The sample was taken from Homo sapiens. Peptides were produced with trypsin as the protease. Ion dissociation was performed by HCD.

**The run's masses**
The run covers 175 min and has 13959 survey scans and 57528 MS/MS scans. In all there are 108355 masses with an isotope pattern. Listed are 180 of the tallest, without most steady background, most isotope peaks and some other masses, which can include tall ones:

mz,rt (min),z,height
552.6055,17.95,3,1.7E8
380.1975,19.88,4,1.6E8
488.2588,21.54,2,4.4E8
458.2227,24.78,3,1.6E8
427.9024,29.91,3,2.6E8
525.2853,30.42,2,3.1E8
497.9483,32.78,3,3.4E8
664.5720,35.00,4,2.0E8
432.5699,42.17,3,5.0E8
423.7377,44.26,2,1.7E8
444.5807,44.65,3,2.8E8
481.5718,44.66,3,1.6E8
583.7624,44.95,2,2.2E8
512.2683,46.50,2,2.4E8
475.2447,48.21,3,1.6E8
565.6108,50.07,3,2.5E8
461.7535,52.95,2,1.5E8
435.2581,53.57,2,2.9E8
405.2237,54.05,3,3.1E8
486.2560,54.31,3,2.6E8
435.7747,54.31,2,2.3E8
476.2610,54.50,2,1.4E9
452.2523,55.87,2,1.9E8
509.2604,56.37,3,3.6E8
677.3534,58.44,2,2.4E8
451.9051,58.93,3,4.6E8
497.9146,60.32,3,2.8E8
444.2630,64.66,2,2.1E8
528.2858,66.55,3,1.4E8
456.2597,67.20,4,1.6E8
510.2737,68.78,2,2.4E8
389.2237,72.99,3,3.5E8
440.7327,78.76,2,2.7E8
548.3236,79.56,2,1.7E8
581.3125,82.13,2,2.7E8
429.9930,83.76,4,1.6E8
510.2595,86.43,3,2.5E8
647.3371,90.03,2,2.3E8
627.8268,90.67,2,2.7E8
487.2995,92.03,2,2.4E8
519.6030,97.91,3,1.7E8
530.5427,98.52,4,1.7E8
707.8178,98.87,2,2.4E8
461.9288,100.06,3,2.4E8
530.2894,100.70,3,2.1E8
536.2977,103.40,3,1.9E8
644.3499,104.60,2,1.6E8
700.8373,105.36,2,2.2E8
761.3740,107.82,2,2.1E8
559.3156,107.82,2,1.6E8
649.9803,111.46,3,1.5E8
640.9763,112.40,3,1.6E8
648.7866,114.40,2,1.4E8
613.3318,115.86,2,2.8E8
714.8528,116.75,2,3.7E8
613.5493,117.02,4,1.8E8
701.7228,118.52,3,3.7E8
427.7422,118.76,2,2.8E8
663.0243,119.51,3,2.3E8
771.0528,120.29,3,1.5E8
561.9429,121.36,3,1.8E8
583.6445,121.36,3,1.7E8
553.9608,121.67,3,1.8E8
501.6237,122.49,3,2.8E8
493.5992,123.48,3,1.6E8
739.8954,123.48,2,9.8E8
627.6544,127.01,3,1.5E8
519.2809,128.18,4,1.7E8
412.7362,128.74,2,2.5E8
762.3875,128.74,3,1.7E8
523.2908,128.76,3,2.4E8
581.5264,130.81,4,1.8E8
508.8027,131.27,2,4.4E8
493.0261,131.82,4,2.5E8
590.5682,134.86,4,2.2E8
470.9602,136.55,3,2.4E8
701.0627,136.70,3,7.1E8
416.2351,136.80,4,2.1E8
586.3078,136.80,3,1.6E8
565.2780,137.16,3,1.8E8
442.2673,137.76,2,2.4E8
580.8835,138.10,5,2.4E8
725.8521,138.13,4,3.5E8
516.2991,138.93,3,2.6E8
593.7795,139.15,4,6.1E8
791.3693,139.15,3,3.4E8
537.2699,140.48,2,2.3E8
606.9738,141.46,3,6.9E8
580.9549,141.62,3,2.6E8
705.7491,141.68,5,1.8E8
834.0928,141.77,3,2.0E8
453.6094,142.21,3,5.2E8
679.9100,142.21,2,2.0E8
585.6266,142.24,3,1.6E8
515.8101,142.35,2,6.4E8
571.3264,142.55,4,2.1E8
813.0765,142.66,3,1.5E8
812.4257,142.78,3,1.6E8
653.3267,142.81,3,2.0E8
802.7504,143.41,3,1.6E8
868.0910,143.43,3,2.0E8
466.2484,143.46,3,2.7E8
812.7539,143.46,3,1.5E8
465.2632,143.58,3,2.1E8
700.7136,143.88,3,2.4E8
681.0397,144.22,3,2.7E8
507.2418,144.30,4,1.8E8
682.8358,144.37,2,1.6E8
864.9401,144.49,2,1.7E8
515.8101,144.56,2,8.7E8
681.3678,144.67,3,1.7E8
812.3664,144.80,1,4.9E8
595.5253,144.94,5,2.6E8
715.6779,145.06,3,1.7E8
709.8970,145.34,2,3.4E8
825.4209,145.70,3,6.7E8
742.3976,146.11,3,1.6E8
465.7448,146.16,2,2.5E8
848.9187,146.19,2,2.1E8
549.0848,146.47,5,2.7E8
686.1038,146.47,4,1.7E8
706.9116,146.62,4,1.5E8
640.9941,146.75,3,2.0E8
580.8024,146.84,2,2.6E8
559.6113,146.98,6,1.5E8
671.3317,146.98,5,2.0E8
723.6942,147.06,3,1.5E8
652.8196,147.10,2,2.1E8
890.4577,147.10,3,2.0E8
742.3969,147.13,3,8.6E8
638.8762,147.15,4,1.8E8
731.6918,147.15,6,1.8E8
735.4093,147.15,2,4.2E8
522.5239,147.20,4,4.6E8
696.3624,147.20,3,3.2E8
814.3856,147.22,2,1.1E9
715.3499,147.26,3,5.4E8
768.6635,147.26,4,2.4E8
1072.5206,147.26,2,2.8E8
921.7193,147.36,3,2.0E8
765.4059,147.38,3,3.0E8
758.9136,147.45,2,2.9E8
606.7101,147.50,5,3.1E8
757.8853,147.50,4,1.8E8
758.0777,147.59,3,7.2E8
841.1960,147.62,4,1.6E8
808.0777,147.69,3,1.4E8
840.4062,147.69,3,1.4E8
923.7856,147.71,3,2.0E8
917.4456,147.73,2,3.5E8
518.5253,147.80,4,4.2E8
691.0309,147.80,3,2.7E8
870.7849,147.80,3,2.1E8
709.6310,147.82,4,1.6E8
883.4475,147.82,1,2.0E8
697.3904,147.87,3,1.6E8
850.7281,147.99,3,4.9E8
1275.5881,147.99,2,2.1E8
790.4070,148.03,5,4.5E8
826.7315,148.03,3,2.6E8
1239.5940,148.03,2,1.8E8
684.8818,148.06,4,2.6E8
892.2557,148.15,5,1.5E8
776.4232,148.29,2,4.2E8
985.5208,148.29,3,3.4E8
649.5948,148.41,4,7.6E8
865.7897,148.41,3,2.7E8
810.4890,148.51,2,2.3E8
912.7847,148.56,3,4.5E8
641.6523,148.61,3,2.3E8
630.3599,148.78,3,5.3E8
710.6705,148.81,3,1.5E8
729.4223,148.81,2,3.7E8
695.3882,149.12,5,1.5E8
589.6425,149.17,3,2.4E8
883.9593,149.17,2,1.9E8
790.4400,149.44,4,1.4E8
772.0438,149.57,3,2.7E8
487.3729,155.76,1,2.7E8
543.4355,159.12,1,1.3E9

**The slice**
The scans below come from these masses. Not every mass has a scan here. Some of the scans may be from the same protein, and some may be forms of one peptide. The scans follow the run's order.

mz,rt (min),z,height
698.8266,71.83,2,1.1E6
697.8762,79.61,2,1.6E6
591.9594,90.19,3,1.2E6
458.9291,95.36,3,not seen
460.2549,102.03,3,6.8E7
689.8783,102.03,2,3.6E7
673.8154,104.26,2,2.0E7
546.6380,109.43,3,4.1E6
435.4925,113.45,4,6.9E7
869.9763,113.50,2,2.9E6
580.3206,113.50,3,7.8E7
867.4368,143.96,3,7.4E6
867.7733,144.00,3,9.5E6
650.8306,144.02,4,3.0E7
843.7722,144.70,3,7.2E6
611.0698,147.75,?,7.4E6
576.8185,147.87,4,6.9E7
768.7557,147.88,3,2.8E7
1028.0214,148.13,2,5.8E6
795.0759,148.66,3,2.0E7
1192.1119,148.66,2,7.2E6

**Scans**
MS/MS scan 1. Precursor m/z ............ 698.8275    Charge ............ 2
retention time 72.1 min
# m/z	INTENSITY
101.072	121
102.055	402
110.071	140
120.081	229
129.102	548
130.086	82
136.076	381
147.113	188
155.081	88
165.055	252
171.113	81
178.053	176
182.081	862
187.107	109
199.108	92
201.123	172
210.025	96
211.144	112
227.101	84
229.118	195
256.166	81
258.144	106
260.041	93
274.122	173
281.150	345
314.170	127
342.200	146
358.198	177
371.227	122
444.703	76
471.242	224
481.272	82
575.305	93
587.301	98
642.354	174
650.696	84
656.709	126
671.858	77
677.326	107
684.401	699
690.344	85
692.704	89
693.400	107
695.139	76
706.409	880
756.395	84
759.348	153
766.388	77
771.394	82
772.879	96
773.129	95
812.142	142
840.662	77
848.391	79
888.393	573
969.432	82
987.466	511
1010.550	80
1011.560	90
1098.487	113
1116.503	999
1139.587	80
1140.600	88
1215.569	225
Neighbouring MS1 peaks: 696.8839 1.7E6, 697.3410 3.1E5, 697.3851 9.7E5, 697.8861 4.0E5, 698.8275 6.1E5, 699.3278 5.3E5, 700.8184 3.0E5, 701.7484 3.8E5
Peak annotations: {"y1 +Y": 182.08, "y2 +V": 281.15, "b2 +KE": 258.14, "b3 +I": 371.23, "b5 +SE": 587.30, "b7 +GD": 759.35, "b8 +E": 888.39, "b8^2": 444.70, "b9 +V": 987.47, "b10 +E": 1116.50, "b11 +V": 1215.57, "b10-18": 1098.49, "Imm-E": 102.06, "Imm-Y": 136.08}
Best match: KEISEGDEVEVY
Confidence in the match: 99%
Not ruled out: none found

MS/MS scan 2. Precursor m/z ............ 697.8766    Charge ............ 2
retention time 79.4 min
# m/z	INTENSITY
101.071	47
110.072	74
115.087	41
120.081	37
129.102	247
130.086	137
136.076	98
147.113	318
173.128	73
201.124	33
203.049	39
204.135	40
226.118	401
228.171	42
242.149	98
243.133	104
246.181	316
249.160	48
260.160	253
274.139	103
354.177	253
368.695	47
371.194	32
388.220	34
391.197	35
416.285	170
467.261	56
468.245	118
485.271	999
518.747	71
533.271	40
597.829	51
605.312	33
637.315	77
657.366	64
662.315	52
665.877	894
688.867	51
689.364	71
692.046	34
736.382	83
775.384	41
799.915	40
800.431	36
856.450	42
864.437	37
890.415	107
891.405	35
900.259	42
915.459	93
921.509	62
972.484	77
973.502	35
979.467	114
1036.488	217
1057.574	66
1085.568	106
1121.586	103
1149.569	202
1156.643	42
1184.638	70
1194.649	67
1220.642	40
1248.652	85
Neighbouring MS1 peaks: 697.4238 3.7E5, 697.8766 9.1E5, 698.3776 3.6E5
Peak annotations: {"y1 +K": 147.11, "y2 +V": 246.18, "y4 +GI": 416.29, "b5": 637.32, "b6 +V": 736.38, "b6^2": 368.70, "b7 +Q": 864.44, "b8 +D": 979.47, "b9 +G": 1036.49, "b9^2": 518.75, "b10 +I": 1149.57, "b11 +V": 1248.65, "y1-18": 129.10, "y1-17": 130.09, "y2-18": 228.17, "y11-18": 1220.64, "b9-64": 972.48, "b10-64": 1085.57, "b11-64": 1184.64, "prec-64^2": 665.88, "prec-18^2": 688.87, "prec-17^2": 689.36, "Imm-Q": 101.07, "Imm-F": 120.08}
Best match: RFSM[Oxidation]VVQDGIVK
Confidence in the match: 99%
Not ruled out: none found

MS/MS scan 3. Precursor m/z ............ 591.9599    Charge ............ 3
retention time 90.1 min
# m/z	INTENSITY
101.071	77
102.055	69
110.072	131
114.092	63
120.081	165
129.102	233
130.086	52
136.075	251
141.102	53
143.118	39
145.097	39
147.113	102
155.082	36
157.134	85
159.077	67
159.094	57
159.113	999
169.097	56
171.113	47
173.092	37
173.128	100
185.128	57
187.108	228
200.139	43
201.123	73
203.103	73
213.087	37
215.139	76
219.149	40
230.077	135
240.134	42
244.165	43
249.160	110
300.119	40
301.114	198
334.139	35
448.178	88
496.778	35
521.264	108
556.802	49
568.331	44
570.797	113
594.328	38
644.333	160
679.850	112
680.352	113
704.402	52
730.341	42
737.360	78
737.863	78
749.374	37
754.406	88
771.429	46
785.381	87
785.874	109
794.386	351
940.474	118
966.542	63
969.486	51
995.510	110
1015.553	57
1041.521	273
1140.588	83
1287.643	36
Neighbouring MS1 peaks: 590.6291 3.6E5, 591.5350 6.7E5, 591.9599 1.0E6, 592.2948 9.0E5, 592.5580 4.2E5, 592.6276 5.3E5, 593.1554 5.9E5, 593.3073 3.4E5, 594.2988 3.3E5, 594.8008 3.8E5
Peak annotations: {"y1 +K": 147.11, "y5": 568.33, "y6 +W": 754.41, "y8 +GE": 940.47, "y9 +T": 1041.52, "y9^2": 521.26, "y10 +V": 1140.59, "y10^2": 570.80, "y11^2 +F": 644.33, "y12^2 +A": 679.85, "y13^2 +D": 737.36, "y14^2 +N": 794.39, "b2 +SV": 187.11, "y1-18": 129.10, "y1-17": 130.09, "y14-18^2": 785.38, "y14-17^2": 785.87, "b2-18": 169.10, "a2": 159.11, "int TG": 159.08, "int VT-28": 173.13, "int VT": 201.12, "int ND": 230.08, "int NDA": 301.11, "int DAF": 334.14, "int NDAF": 448.18, "Imm-E": 102.06, "Imm-H": 110.07, "Imm-F": 120.08, "Imm-W": 159.09, "y12^2 M+1": 680.35, "y13^2 M+1": 737.86}
Best match: SVNDAFVTGEWGRAHK
Confidence in the match: 99%
Not ruled out: none found

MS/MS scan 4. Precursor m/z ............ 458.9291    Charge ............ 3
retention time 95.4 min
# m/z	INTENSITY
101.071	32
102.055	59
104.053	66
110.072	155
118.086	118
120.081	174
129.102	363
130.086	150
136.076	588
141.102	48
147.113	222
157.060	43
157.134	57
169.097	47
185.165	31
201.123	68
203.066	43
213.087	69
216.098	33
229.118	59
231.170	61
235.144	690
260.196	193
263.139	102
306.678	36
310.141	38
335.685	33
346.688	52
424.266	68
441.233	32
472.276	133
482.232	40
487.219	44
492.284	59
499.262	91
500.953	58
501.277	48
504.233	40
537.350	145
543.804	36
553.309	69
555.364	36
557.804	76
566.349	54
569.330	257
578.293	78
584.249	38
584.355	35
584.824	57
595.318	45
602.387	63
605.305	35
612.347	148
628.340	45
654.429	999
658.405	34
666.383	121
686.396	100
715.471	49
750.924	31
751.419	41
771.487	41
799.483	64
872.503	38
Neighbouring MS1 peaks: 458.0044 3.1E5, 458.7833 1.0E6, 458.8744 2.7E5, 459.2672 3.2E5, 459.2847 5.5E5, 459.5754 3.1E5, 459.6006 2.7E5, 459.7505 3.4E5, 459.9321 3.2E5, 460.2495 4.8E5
Peak annotations: {"y1 +K": 147.11, "y2 +I": 260.20, "y4 +PD": 472.28, "y5 +P": 569.33, "y6 +P": 666.38, "y10^2": 566.35, "b4": 499.26, "b5 +L": 612.35, "b5^2": 306.68, "y1-18": 129.10, "y1-17": 130.09, "b4-17": 482.23, "b5-17": 595.32, "b6-17^2": 346.69, "a2": 216.10, "a5": 584.36, "int PPD": 310.14, "Imm-E": 102.06}
Best match: NEVRLPPPPDIK
Confidence in the match: 99%
Not ruled out: none found

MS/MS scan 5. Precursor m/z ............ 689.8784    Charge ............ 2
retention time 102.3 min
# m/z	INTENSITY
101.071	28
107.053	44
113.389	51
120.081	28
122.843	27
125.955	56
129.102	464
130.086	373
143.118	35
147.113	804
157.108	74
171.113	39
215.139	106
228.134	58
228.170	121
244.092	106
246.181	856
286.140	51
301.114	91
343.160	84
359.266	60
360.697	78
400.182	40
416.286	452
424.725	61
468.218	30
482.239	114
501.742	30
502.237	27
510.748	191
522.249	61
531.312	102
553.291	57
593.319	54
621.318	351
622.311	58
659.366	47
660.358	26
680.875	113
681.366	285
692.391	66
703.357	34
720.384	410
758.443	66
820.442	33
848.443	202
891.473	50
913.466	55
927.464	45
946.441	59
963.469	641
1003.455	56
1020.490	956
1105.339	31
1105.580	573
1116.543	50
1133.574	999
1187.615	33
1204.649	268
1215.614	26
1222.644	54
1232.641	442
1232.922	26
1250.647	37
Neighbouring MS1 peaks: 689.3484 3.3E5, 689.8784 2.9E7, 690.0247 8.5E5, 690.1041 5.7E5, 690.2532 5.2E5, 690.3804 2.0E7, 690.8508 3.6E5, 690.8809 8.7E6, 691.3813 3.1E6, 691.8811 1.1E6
Against scan 2, this peptide measures about 16.00 Da lighter. Recurring here: scan 2's y1, y2 and y4. Shifted by that mass, divided by the ion's charge: that scan's b5 to 621.32, b6 to 720.38, b6^2 to 360.70, b7 to 848.44, b8 to 963.47.
Peak annotations: {"y1 +K": 147.11, "y2 +V": 246.18, "y3 +I": 359.27, "y4 +G": 416.29, "y5 +D": 531.31, "y6 +Q": 659.37, "y7 +V": 758.44, "y11": 1222.64, "b4": 522.25, "b5 +V": 621.32, "b6 +V": 720.38, "b6^2": 360.70, "b7 +Q": 848.44, "b7^2": 424.73, "b8 +D": 963.47, "b8^2": 482.24, "b9 +G": 1020.49, "b9^2": 510.75, "b10 +I": 1133.57, "b11 +V": 1232.64, "y1-18": 129.10, "y1-17": 130.09, "y2-18": 228.17, "b6-17": 703.36, "b8-17": 946.44, "b9-17": 1003.46, "b9-18^2": 501.74, "b9-17^2": 502.24, "b10-17": 1116.54, "b11-17": 1215.61, "a5": 593.32, "a6": 692.39, "a7": 820.44, "a10": 1105.58, "a11": 1204.65, "prec-18^2": 680.88, "prec-17^2": 681.37, "int GI-28": 143.12, "int GI": 171.11, "int VQ": 228.13, "int QD": 244.09, "int DGI": 286.14, "int QDG": 301.11, "int VQD": 343.16, "int VQDG": 400.18, "Imm-Q": 101.07, "Imm-F": 120.08}
Best match: RFSMVVQDGIVK
Confidence in the match: 99%
Not ruled out: none found

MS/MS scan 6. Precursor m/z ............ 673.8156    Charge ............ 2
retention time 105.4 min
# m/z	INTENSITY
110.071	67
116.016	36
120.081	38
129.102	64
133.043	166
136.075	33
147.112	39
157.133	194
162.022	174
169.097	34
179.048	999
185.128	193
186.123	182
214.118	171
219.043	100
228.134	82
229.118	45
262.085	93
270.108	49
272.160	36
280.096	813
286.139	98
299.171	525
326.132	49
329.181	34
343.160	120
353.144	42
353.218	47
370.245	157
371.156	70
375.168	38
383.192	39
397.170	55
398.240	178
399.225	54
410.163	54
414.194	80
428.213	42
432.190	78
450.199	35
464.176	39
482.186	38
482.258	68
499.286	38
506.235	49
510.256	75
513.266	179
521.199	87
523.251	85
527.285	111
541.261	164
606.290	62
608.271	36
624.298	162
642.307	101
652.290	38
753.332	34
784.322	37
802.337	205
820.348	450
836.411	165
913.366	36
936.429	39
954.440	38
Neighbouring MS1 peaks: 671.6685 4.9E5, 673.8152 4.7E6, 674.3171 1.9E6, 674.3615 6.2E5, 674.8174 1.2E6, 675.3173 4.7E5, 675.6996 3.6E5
Peak annotations: {"y1 +C[Carbamidomethyl]": 179.05, "y2 +T": 280.10, "y4 +GL": 450.20, "y6 +GT": 608.27, "y8 +PD": 820.35, "b2 +AL": 185.13, "b3 +N": 299.17, "b4 +V": 398.24, "b5 +E": 527.29, "y2-18": 262.09, "y3-18": 375.17, "y4-18": 432.19, "y8-18": 802.34, "b5-17": 510.26, "a2": 157.13, "a4": 370.25, "a5": 499.29, "int NV-28": 186.12, "int NV": 214.12, "int LN": 228.13, "int VE": 229.12, "int PDG": 270.11, "int TGL": 272.16, "int GTGL": 329.18, "int NVE": 343.16, "int PDGT": 371.16, "int PDGTGL": 541.26, "Imm-C(cam)": 133.04}
Best match: ALNVEPDGTGLTC[Carbamidomethyl]
Confidence in the match: 99%
Not ruled out: none found

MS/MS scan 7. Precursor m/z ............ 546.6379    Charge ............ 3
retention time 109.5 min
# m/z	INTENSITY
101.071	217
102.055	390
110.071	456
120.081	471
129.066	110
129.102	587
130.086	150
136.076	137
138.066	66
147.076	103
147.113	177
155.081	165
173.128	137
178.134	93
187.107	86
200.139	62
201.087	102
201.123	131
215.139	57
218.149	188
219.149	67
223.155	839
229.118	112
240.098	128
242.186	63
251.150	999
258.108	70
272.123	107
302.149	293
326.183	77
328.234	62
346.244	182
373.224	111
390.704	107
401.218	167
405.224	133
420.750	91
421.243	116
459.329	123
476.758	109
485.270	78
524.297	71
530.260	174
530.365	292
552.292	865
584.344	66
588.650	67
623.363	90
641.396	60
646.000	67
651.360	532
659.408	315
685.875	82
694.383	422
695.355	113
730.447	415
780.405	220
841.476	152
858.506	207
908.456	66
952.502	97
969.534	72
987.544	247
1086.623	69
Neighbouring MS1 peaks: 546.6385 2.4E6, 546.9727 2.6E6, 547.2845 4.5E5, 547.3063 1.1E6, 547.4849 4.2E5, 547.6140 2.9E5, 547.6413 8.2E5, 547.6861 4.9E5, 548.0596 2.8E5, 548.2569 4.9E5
Peak annotations: {"y1 +K": 147.11, "y2 +A": 218.15, "y3 +K": 346.24, "y4 +L": 459.33, "y5 +A": 530.37, "y6 +E": 659.41, "y7 +A": 730.45, "y8 +Q": 858.51, "y9 +E": 987.54, "y10 +V": 1086.62, "y13^2 +PGF": 694.38, "b2 +HL": 251.15, "b4 +PG": 405.22, "b5 +F": 552.29, "b6 +V": 651.36, "b6^2": 326.18, "b7 +E": 780.41, "b7^2": 390.70, "b8 +Q": 908.46, "y1-18": 129.10, "y1-17": 130.09, "y2-18": 200.14, "y2-17": 201.12, "y3-18": 328.23, "y6-18": 641.40, "y8-17": 841.48, "y8-18^2": 420.75, "y8-17^2": 421.24, "y9-18": 969.53, "y9-18^2": 485.27, "y13-17^2": 685.88, "a2": 223.16, "a5": 524.30, "a6": 623.36, "int PG": 155.08, "int AE": 201.09, "int VE": 229.12, "int EQ-18": 240.10, "int LK": 242.19, "int EQ": 258.11, "int AEA": 272.12, "int PGF": 302.15, "int PGFV": 401.22, "int PGFVE": 530.26, "Imm-Q": 101.07, "Imm-E": 102.06, "Imm-H": 110.07, "Imm-F": 120.08}
Best match: HLPGFVEQAEALKAK
Confidence in the match: 99%
Not ruled out: none found

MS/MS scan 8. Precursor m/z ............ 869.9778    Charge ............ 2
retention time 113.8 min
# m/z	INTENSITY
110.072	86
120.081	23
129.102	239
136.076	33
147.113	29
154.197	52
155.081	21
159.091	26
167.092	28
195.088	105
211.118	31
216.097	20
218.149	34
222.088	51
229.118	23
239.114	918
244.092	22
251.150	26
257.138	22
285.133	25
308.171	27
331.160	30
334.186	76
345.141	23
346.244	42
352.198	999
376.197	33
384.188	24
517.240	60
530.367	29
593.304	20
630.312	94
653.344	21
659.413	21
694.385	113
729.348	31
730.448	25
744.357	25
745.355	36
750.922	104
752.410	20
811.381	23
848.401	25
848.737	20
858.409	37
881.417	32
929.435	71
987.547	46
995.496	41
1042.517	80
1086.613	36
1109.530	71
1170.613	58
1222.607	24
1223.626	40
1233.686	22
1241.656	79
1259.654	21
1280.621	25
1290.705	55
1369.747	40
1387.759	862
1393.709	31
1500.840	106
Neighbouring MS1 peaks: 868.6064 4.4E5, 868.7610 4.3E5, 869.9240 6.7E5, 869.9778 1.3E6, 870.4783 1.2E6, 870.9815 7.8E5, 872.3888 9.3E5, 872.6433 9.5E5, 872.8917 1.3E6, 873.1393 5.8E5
Relative to scan 7, the neutral mass is about 101.05 Da heavier. Shared peaks include scan 7's y2, y3, y5, y6, y7, y9, y10 and y13^2. Shifted by that mass: that scan's b2 to 352.20 (b3 here), b5 to 653.34 (b6 here), b6 to 752.41 (b7 here).
Peak annotations: {"y1 +K": 147.11, "y2 +A": 218.15, "y3 +K": 346.24, "y5 +AL": 530.37, "y6 +E": 659.41, "y7 +A": 730.45, "y9 +EQ": 987.55, "y10 +V": 1086.61, "y11 +F": 1233.69, "y12 +G": 1290.71, "y13 +P": 1387.76, "y13^2": 694.39, "y14 +L": 1500.84, "y14^2": 750.92, "b2 +TH": 239.11, "b3 +L": 352.20, "b6 +PGF": 653.34, "b7 +V": 752.41, "b12": 1280.62, "b13 +L": 1393.71, "y1-18": 129.10, "y13-18": 1369.75, "b3-18": 334.19, "a2": 211.12, "int PG": 155.08, "int VE": 229.12, "int HL": 251.15, "Imm-H": 110.07, "Imm-F": 120.08}
Best match: THLPGFVEQAEALKAK
Confidence in the match: 99%
Not ruled out: none found

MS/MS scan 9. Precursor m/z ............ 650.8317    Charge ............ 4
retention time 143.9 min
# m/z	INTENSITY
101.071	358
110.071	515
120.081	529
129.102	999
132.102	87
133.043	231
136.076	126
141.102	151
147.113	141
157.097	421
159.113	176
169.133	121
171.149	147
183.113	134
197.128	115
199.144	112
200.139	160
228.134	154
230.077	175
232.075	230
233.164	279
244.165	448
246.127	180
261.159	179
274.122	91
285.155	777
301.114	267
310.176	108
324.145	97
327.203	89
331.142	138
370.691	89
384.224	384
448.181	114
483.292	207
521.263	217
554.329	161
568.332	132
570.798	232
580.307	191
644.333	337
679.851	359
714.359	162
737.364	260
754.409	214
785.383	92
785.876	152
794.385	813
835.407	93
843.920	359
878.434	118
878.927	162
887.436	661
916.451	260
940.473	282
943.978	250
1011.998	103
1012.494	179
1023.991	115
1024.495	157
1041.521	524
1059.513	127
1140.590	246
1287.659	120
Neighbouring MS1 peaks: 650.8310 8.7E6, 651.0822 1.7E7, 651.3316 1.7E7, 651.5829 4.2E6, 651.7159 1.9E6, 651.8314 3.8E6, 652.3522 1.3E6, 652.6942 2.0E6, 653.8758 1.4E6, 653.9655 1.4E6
Against scan 3, this peptide measures about 826.44 Da heavier. Shared peaks include that scan's y9, y9^2, y10, y10^2, y11^2, y12^2, y13^2 and y14^2.
Peak annotations: {"y1 +K": 147.11, "y5": 568.33, "y6 +W": 754.41, "y8 +GE": 940.47, "y9 +T": 1041.52, "y9^2": 521.26, "y10 +V": 1140.59, "y10^2": 570.80, "y11 +F": 1287.66, "y11^2": 644.33, "y12^2 +A": 679.85, "y13^2 +D": 737.36, "y14^2 +N": 794.39, "y15^2 +V": 843.92, "y16^2 +S": 887.44, "y17^2 +L": 943.98, "y18^2 +C[Carbamidomethyl]": 1023.99, "y19^2 +A": 1059.51, "b2 +GV": 157.10, "b3 +Q": 285.16, "b4 +V": 384.22, "b5 +V": 483.29, "b6 +A": 554.33, "b7 +C[Carbamidomethyl]": 714.36, "y9-17": 1024.50, "y14-18^2": 785.38, "y14-17^2": 785.88, "y15-17^2": 835.41, "y16-18^2": 878.43, "y16-17^2": 878.93, "a2": 129.10, "int VV-28": 171.15, "int VV": 199.14, "int VQ-28": 200.14, "int VQ": 228.13, "int ND": 230.08, "int AC[Carbamidomethyl]": 232.08, "int C[Carbamidomethyl]L-28": 246.13, "int C[Carbamidomethyl]L": 274.12, "int NDA": 301.11, "int VQV": 327.20, "int VAC[Carbamidomethyl]": 331.14, "int NDAF": 448.18, "Imm-Q": 101.07, "Imm-H": 110.07, "Imm-F": 120.08, "Imm-C(cam)": 133.04}
Best match: GVQVVAC[Carbamidomethyl]LSVNDAFVTGEWGRAHK
Confidence in the match: 99%
Not ruled out: none found

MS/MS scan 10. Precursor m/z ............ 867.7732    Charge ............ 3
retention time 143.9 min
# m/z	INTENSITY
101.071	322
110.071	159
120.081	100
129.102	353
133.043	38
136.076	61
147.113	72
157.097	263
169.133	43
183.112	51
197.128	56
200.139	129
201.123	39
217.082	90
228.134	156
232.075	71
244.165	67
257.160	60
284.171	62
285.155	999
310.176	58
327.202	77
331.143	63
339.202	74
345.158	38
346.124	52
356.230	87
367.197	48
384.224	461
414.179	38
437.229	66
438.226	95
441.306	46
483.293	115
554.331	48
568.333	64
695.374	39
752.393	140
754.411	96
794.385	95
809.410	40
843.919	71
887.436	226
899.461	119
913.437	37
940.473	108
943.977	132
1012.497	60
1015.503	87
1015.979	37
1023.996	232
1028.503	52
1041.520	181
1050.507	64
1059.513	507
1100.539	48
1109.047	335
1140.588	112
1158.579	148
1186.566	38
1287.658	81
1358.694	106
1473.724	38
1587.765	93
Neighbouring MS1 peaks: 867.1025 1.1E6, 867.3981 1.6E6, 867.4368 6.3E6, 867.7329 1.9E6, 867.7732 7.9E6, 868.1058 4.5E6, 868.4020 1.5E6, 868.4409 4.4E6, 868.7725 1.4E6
Peak annotations: {"y1 +K": 147.11, "y2 +H": 284.17, "y5 +GRA": 568.33, "y6 +W": 754.41, "y8 +GE": 940.47, "y9 +T": 1041.52, "y10 +V": 1140.59, "y11 +F": 1287.66, "y12 +A": 1358.69, "y13 +D": 1473.72, "y14 +N": 1587.77, "y14^2": 794.39, "y15^2 +V": 843.92, "y16^2 +S": 887.44, "y17^2 +L": 943.98, "y18^2 +C[Carbamidomethyl]": 1024.00, "y19^2 +A": 1059.51, "y20^2 +V": 1109.05, "y21^2 +V": 1158.58, "b2 +GV": 157.10, "b3 +Q": 285.16, "b4 +V": 384.22, "b5 +V": 483.29, "b6 +A": 554.33, "y19-18^2": 1050.51, "y20-17^2": 1100.54, "b4-17": 367.20, "a2": 129.10, "a3": 257.16, "a4": 356.23, "int LS-18": 183.11, "int VQ-28": 200.14, "int LS": 201.12, "int VQ": 228.13, "int AC[Carbamidomethyl]": 232.08, "int VQV": 327.20, "int VAC[Carbamidomethyl]": 331.14, "int AC[Carbamidomethyl]L": 345.16, "Imm-Q": 101.07, "Imm-H": 110.07, "Imm-F": 120.08, "Imm-C(cam)": 133.04}
Best match: GVQVVAC[Carbamidomethyl]LSVNDAFVTGEWGRAHK at M+1
Confidence in the match: 99%
Not ruled out: none found

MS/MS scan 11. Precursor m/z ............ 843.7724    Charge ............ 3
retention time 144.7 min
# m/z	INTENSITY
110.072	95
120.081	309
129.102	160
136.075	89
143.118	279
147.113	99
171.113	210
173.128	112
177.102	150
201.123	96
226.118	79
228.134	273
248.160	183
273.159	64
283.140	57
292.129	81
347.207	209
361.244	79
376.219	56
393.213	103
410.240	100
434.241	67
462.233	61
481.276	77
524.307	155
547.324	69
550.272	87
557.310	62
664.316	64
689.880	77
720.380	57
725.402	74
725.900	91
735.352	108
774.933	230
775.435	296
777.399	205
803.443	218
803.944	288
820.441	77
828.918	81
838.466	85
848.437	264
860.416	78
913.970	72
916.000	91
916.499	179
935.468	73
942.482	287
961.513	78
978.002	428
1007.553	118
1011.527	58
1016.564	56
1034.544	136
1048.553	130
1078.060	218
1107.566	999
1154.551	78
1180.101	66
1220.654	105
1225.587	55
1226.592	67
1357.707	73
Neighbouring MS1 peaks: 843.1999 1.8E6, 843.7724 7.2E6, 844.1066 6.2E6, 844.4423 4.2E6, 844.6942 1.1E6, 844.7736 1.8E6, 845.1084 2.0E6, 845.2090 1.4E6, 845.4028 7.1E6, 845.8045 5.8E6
Peak annotations: {"y1 +K": 147.11, "y2 +T": 248.16, "y3 +I": 361.24, "y4 +Y": 524.31, "y7 +NSI": 838.47, "y10 +PGD": 1107.57, "y11 +I": 1220.65, "y12 +H": 1357.71, "y15^2 +GNQ": 828.92, "y17^2 +GI": 913.97, "y18^2 +G": 942.48, "y19^2 +A": 978.00, "y20^2 +I": 1034.54, "y21^2 +S": 1078.06, "y23^2 +GF": 1180.10, "b2 +GL": 171.11, "b3 +G": 228.13, "b5 +FS": 462.23, "y1-18": 129.10, "b6-18": 557.31, "a2": 143.12, "a5": 434.24, "int SI-28": 173.13, "int SI": 201.12, "int GFS": 292.13, "Imm-H": 110.07, "Imm-F": 120.08, "Imm-Y": 136.08}
Best match: GLGFSIAGGIGNQHIPGDNSIYITK
Confidence in the match: 99%
Not ruled out: none found

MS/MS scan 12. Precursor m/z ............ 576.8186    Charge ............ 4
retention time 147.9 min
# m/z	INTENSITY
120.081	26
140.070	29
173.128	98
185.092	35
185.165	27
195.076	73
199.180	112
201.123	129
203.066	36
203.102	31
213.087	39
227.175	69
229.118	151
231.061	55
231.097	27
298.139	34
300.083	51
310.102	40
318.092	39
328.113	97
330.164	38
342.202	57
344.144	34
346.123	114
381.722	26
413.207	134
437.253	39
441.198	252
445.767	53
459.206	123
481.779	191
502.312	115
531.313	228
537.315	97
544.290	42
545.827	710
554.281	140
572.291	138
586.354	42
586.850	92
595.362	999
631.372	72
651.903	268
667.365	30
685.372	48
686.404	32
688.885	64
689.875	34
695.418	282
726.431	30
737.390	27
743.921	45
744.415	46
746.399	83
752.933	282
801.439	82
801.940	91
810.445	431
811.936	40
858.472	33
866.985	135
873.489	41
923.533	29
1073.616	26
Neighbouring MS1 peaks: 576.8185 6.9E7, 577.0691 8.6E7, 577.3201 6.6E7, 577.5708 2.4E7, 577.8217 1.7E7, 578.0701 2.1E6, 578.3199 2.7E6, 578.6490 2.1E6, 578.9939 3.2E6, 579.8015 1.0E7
Peak annotations: {"y7^2": 445.77, "y8^2 +I": 502.31, "y9^2 +S": 545.83, "y10^2 +V": 595.36, "y11^2 +L": 651.90, "y12^2 +S": 695.42, "y13^2 +D": 752.93, "y14^2 +D": 810.45, "y15^2 +L": 866.99, "y16^2 +L": 923.53, "b2 +ET": 231.10, "b3 +D": 346.12, "b4 +L": 459.21, "b5 +L": 572.29, "b6 +L": 685.37, "y6-17": 726.43, "y7-17^2": 437.25, "y9-17": 1073.62, "y9-17^2": 537.32, "y10-18^2": 586.35, "y10-17^2": 586.85, "y12-18^2": 686.40, "y13-18^2": 743.92, "y13-17^2": 744.42, "y14-18^2": 801.44, "y14-17^2": 801.94, "y15-17^2": 858.47, "b2-18": 213.09, "b3-18": 328.11, "b4-18": 441.20, "b5-18": 554.28, "b6-18": 667.37, "a2": 203.10, "int SL-28": 173.13, "int LL-28": 199.18, "int SL": 201.12, "int DS": 203.07, "int LL": 227.18, "int DL": 229.12, "int DD": 231.06, "int DDS-18": 300.08, "int DDS": 318.09, "int TDL": 330.16, "int DLL": 342.20, "int LDD": 344.14, "Imm-F": 120.08}
Best match: ETDLLLDDSLVSIFGNRRLK
Confidence in the match: 99%
Not ruled out: none found

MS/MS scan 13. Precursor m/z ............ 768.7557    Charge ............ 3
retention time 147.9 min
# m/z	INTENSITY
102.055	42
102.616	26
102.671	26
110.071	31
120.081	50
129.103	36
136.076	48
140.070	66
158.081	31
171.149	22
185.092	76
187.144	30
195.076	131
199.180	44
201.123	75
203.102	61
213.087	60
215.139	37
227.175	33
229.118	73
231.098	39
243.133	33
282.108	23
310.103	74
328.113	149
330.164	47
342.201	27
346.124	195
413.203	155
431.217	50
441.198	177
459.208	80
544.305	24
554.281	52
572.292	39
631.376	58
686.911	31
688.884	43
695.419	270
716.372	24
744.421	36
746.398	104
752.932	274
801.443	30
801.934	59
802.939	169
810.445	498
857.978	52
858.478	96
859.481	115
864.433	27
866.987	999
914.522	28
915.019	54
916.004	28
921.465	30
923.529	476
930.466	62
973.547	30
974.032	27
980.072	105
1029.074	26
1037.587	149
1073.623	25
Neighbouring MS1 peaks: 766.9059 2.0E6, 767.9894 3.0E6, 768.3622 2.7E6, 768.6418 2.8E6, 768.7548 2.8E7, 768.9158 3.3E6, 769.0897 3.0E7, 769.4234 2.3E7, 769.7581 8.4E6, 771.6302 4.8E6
Same neutral mass as scan 12, at another charge and at about the same time. Recurring here: that scan's b3, b4, b5, y12^2, y13^2, y14^2, y15^2 and y16^2.
Peak annotations: {"y12^2": 695.42, "y13^2 +D": 752.93, "y14^2 +D": 810.45, "y15^2 +L": 866.99, "y16^2 +L": 923.53, "y17^2 +L": 980.07, "y18^2 +D": 1037.59, "b2 +ET": 231.10, "b3 +D": 346.12, "b4 +L": 459.21, "b5 +L": 572.29, "y1-18": 129.10, "y9-17": 1073.62, "y12-17^2": 686.91, "y13-17^2": 744.42, "y14-18^2": 801.44, "y14-17^2": 801.93, "y15-18^2": 857.98, "y15-17^2": 858.48, "y16-18^2": 914.52, "y16-17^2": 915.02, "y18-17^2": 1029.07, "b2-18": 213.09, "b3-18": 328.11, "b4-18": 441.20, "b5-18": 554.28, "a1": 102.06, "a2": 203.10, "int LL-28": 199.18, "int SL": 201.12, "int LL": 227.18, "int DL": 229.12, "int TDL": 330.16, "int DLL": 342.20, "Imm-F": 120.08}
Best match: ETDLLLDDSLVSIFGNRRLK
Confidence in the match: 90%
Not ruled out: none found

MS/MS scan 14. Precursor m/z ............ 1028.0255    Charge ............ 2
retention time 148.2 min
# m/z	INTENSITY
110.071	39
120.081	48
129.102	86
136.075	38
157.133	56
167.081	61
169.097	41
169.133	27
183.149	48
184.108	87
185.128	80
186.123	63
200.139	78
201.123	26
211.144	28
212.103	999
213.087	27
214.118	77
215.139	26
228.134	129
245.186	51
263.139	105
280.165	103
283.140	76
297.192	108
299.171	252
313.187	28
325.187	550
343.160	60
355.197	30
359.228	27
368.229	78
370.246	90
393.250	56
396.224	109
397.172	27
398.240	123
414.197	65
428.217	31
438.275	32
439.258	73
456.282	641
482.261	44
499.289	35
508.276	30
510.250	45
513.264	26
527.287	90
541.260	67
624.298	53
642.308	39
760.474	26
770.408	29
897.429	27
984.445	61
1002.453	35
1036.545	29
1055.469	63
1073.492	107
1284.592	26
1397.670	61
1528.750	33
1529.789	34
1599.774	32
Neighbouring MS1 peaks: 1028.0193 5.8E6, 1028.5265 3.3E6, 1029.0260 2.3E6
Compared with scan 6, this peptide measures about 708.42 Da heavier. Recurring here: that scan's b2, b3, b4 and b5.
Peak annotations: {"y2 +II": 245.19, "y3 +N": 359.23, "y4 +P": 456.28, "b2 +AL": 185.13, "b3 +N": 299.17, "b4 +V": 398.24, "b5 +E": 527.29, "b9": 897.43, "b16": 1599.77, "y4-17": 439.26, "b5-17": 510.25, "a2": 157.13, "a4": 370.25, "a5": 499.29, "int APN": 283.14, "int PNI": 325.19, "int NVE": 343.16, "int LAPN": 396.22, "int PDGTGL": 541.26}
Best match: ALNVEPDGTGLTC[Carbamidomethyl]SLAPNII
Confidence in the match: 85%
Not ruled out: anything else [15%]

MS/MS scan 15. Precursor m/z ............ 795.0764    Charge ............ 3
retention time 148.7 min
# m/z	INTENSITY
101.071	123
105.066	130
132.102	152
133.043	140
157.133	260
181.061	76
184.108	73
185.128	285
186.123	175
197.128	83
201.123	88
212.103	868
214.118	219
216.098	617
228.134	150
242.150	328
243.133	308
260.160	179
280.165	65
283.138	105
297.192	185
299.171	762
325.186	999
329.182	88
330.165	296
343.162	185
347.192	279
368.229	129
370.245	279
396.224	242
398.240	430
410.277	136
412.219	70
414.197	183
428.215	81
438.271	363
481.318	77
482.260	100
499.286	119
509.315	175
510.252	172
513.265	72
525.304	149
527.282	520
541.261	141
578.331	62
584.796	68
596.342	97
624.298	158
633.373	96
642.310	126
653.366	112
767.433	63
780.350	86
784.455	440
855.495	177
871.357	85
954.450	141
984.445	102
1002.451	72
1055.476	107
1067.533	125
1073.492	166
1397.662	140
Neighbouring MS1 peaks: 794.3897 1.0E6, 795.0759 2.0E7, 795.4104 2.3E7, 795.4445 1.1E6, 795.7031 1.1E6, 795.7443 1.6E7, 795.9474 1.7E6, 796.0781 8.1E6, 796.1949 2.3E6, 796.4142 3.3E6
Compared with scan 14, this peptide measures about 328.17 Da heavier. Shared peaks include scan 14's b2, b3, b4 and b5. Moved by the same mass: scan 14's y4 to 784.46 (y7 here).
Peak annotations: {"y1 +L": 132.10, "y2 +Q": 260.16, "y3 +S": 347.19, "y7": 784.46, "y8 +A": 855.50, "b2 +AL": 185.13, "b3 +N": 299.17, "b4 +V": 398.24, "b5 +E": 527.28, "b10": 954.45, "b11 +L": 1067.53, "y2-18": 242.15, "y2-17": 243.13, "y3-18": 329.18, "y3-17": 330.17, "y7-17": 767.43, "b5-17": 510.25, "a2": 157.13, "a4": 370.25, "a5": 499.29, "int GTG": 216.10, "int APN": 283.14, "int PNI": 325.19, "int NVE": 343.16, "int LAPN": 396.22, "int PNII": 438.27, "int PNIIS": 525.30, "int PDGTGL": 541.26, "int PNIISQ": 653.37, "Imm-Q": 101.07, "Imm-C(cam)": 133.04}
Best match: ALNVEPDGTGLTC[Carbamidomethyl]SLAPNIISQL
Confidence in the match: 98%
Not ruled out: none found

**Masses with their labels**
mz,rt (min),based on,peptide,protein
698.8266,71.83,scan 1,KEISEGDEVEVY,FXR1
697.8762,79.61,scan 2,RFSM[Oxidation]VVQDGIVK,PRDX5
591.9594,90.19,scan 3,SVNDAFVTGEWGRAHK,PRDX5
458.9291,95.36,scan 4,NEVRLPPPPDIK,FXR1
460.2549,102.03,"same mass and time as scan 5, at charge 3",RFSMVVQDGIVK,PRDX5
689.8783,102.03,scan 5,RFSMVVQDGIVK,PRDX5
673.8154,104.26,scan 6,ALNVEPDGTGLTC[Carbamidomethyl],PRDX5
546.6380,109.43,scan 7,HLPGFVEQAEALKAK,PRDX5
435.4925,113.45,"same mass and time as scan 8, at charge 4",THLPGFVEQAEALKAK,PRDX5
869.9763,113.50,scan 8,THLPGFVEQAEALKAK,PRDX5
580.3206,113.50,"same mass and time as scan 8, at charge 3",THLPGFVEQAEALKAK,PRDX5
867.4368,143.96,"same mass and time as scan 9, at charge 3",GVQVVAC[Carbamidomethyl]LSVNDAFVTGEWGRAHK,PRDX5
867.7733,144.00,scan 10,GVQVVAC[Carbamidomethyl]LSVNDAFVTGEWGRAHK at M+1,PRDX5
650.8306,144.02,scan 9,GVQVVAC[Carbamidomethyl]LSVNDAFVTGEWGRAHK,PRDX5
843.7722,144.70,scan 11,GLGFSIAGGIGNQHIPGDNSIYITK,DLG3
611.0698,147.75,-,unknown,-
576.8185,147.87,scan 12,ETDLLLDDSLVSIFGNRRLK,PRDX5
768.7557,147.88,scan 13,ETDLLLDDSLVSIFGNRRLK,PRDX5
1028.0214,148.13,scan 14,ALNVEPDGTGLTC[Carbamidomethyl]SLAPNII,PRDX5
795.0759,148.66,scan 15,ALNVEPDGTGLTC[Carbamidomethyl]SLAPNIISQL,PRDX5
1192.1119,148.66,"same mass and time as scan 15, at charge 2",ALNVEPDGTGLTC[Carbamidomethyl]SLAPNIISQL,PRDX5

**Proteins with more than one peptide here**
- Scans 1 and 4: 2 peptides of RNA-binding protein FXR1 (FXR1, P51114). These scans cover residues 45-68 of its 621 residues.
- Scans 2, 3, 5, 6, 7, 8, 9, 10, 12, 13, 14 and 15: 9 peptides of Peroxiredoxin-5, mitochondrial (PRDX5, P30044). These scans cover residues 103-142 and 160-214 of its 214 residues.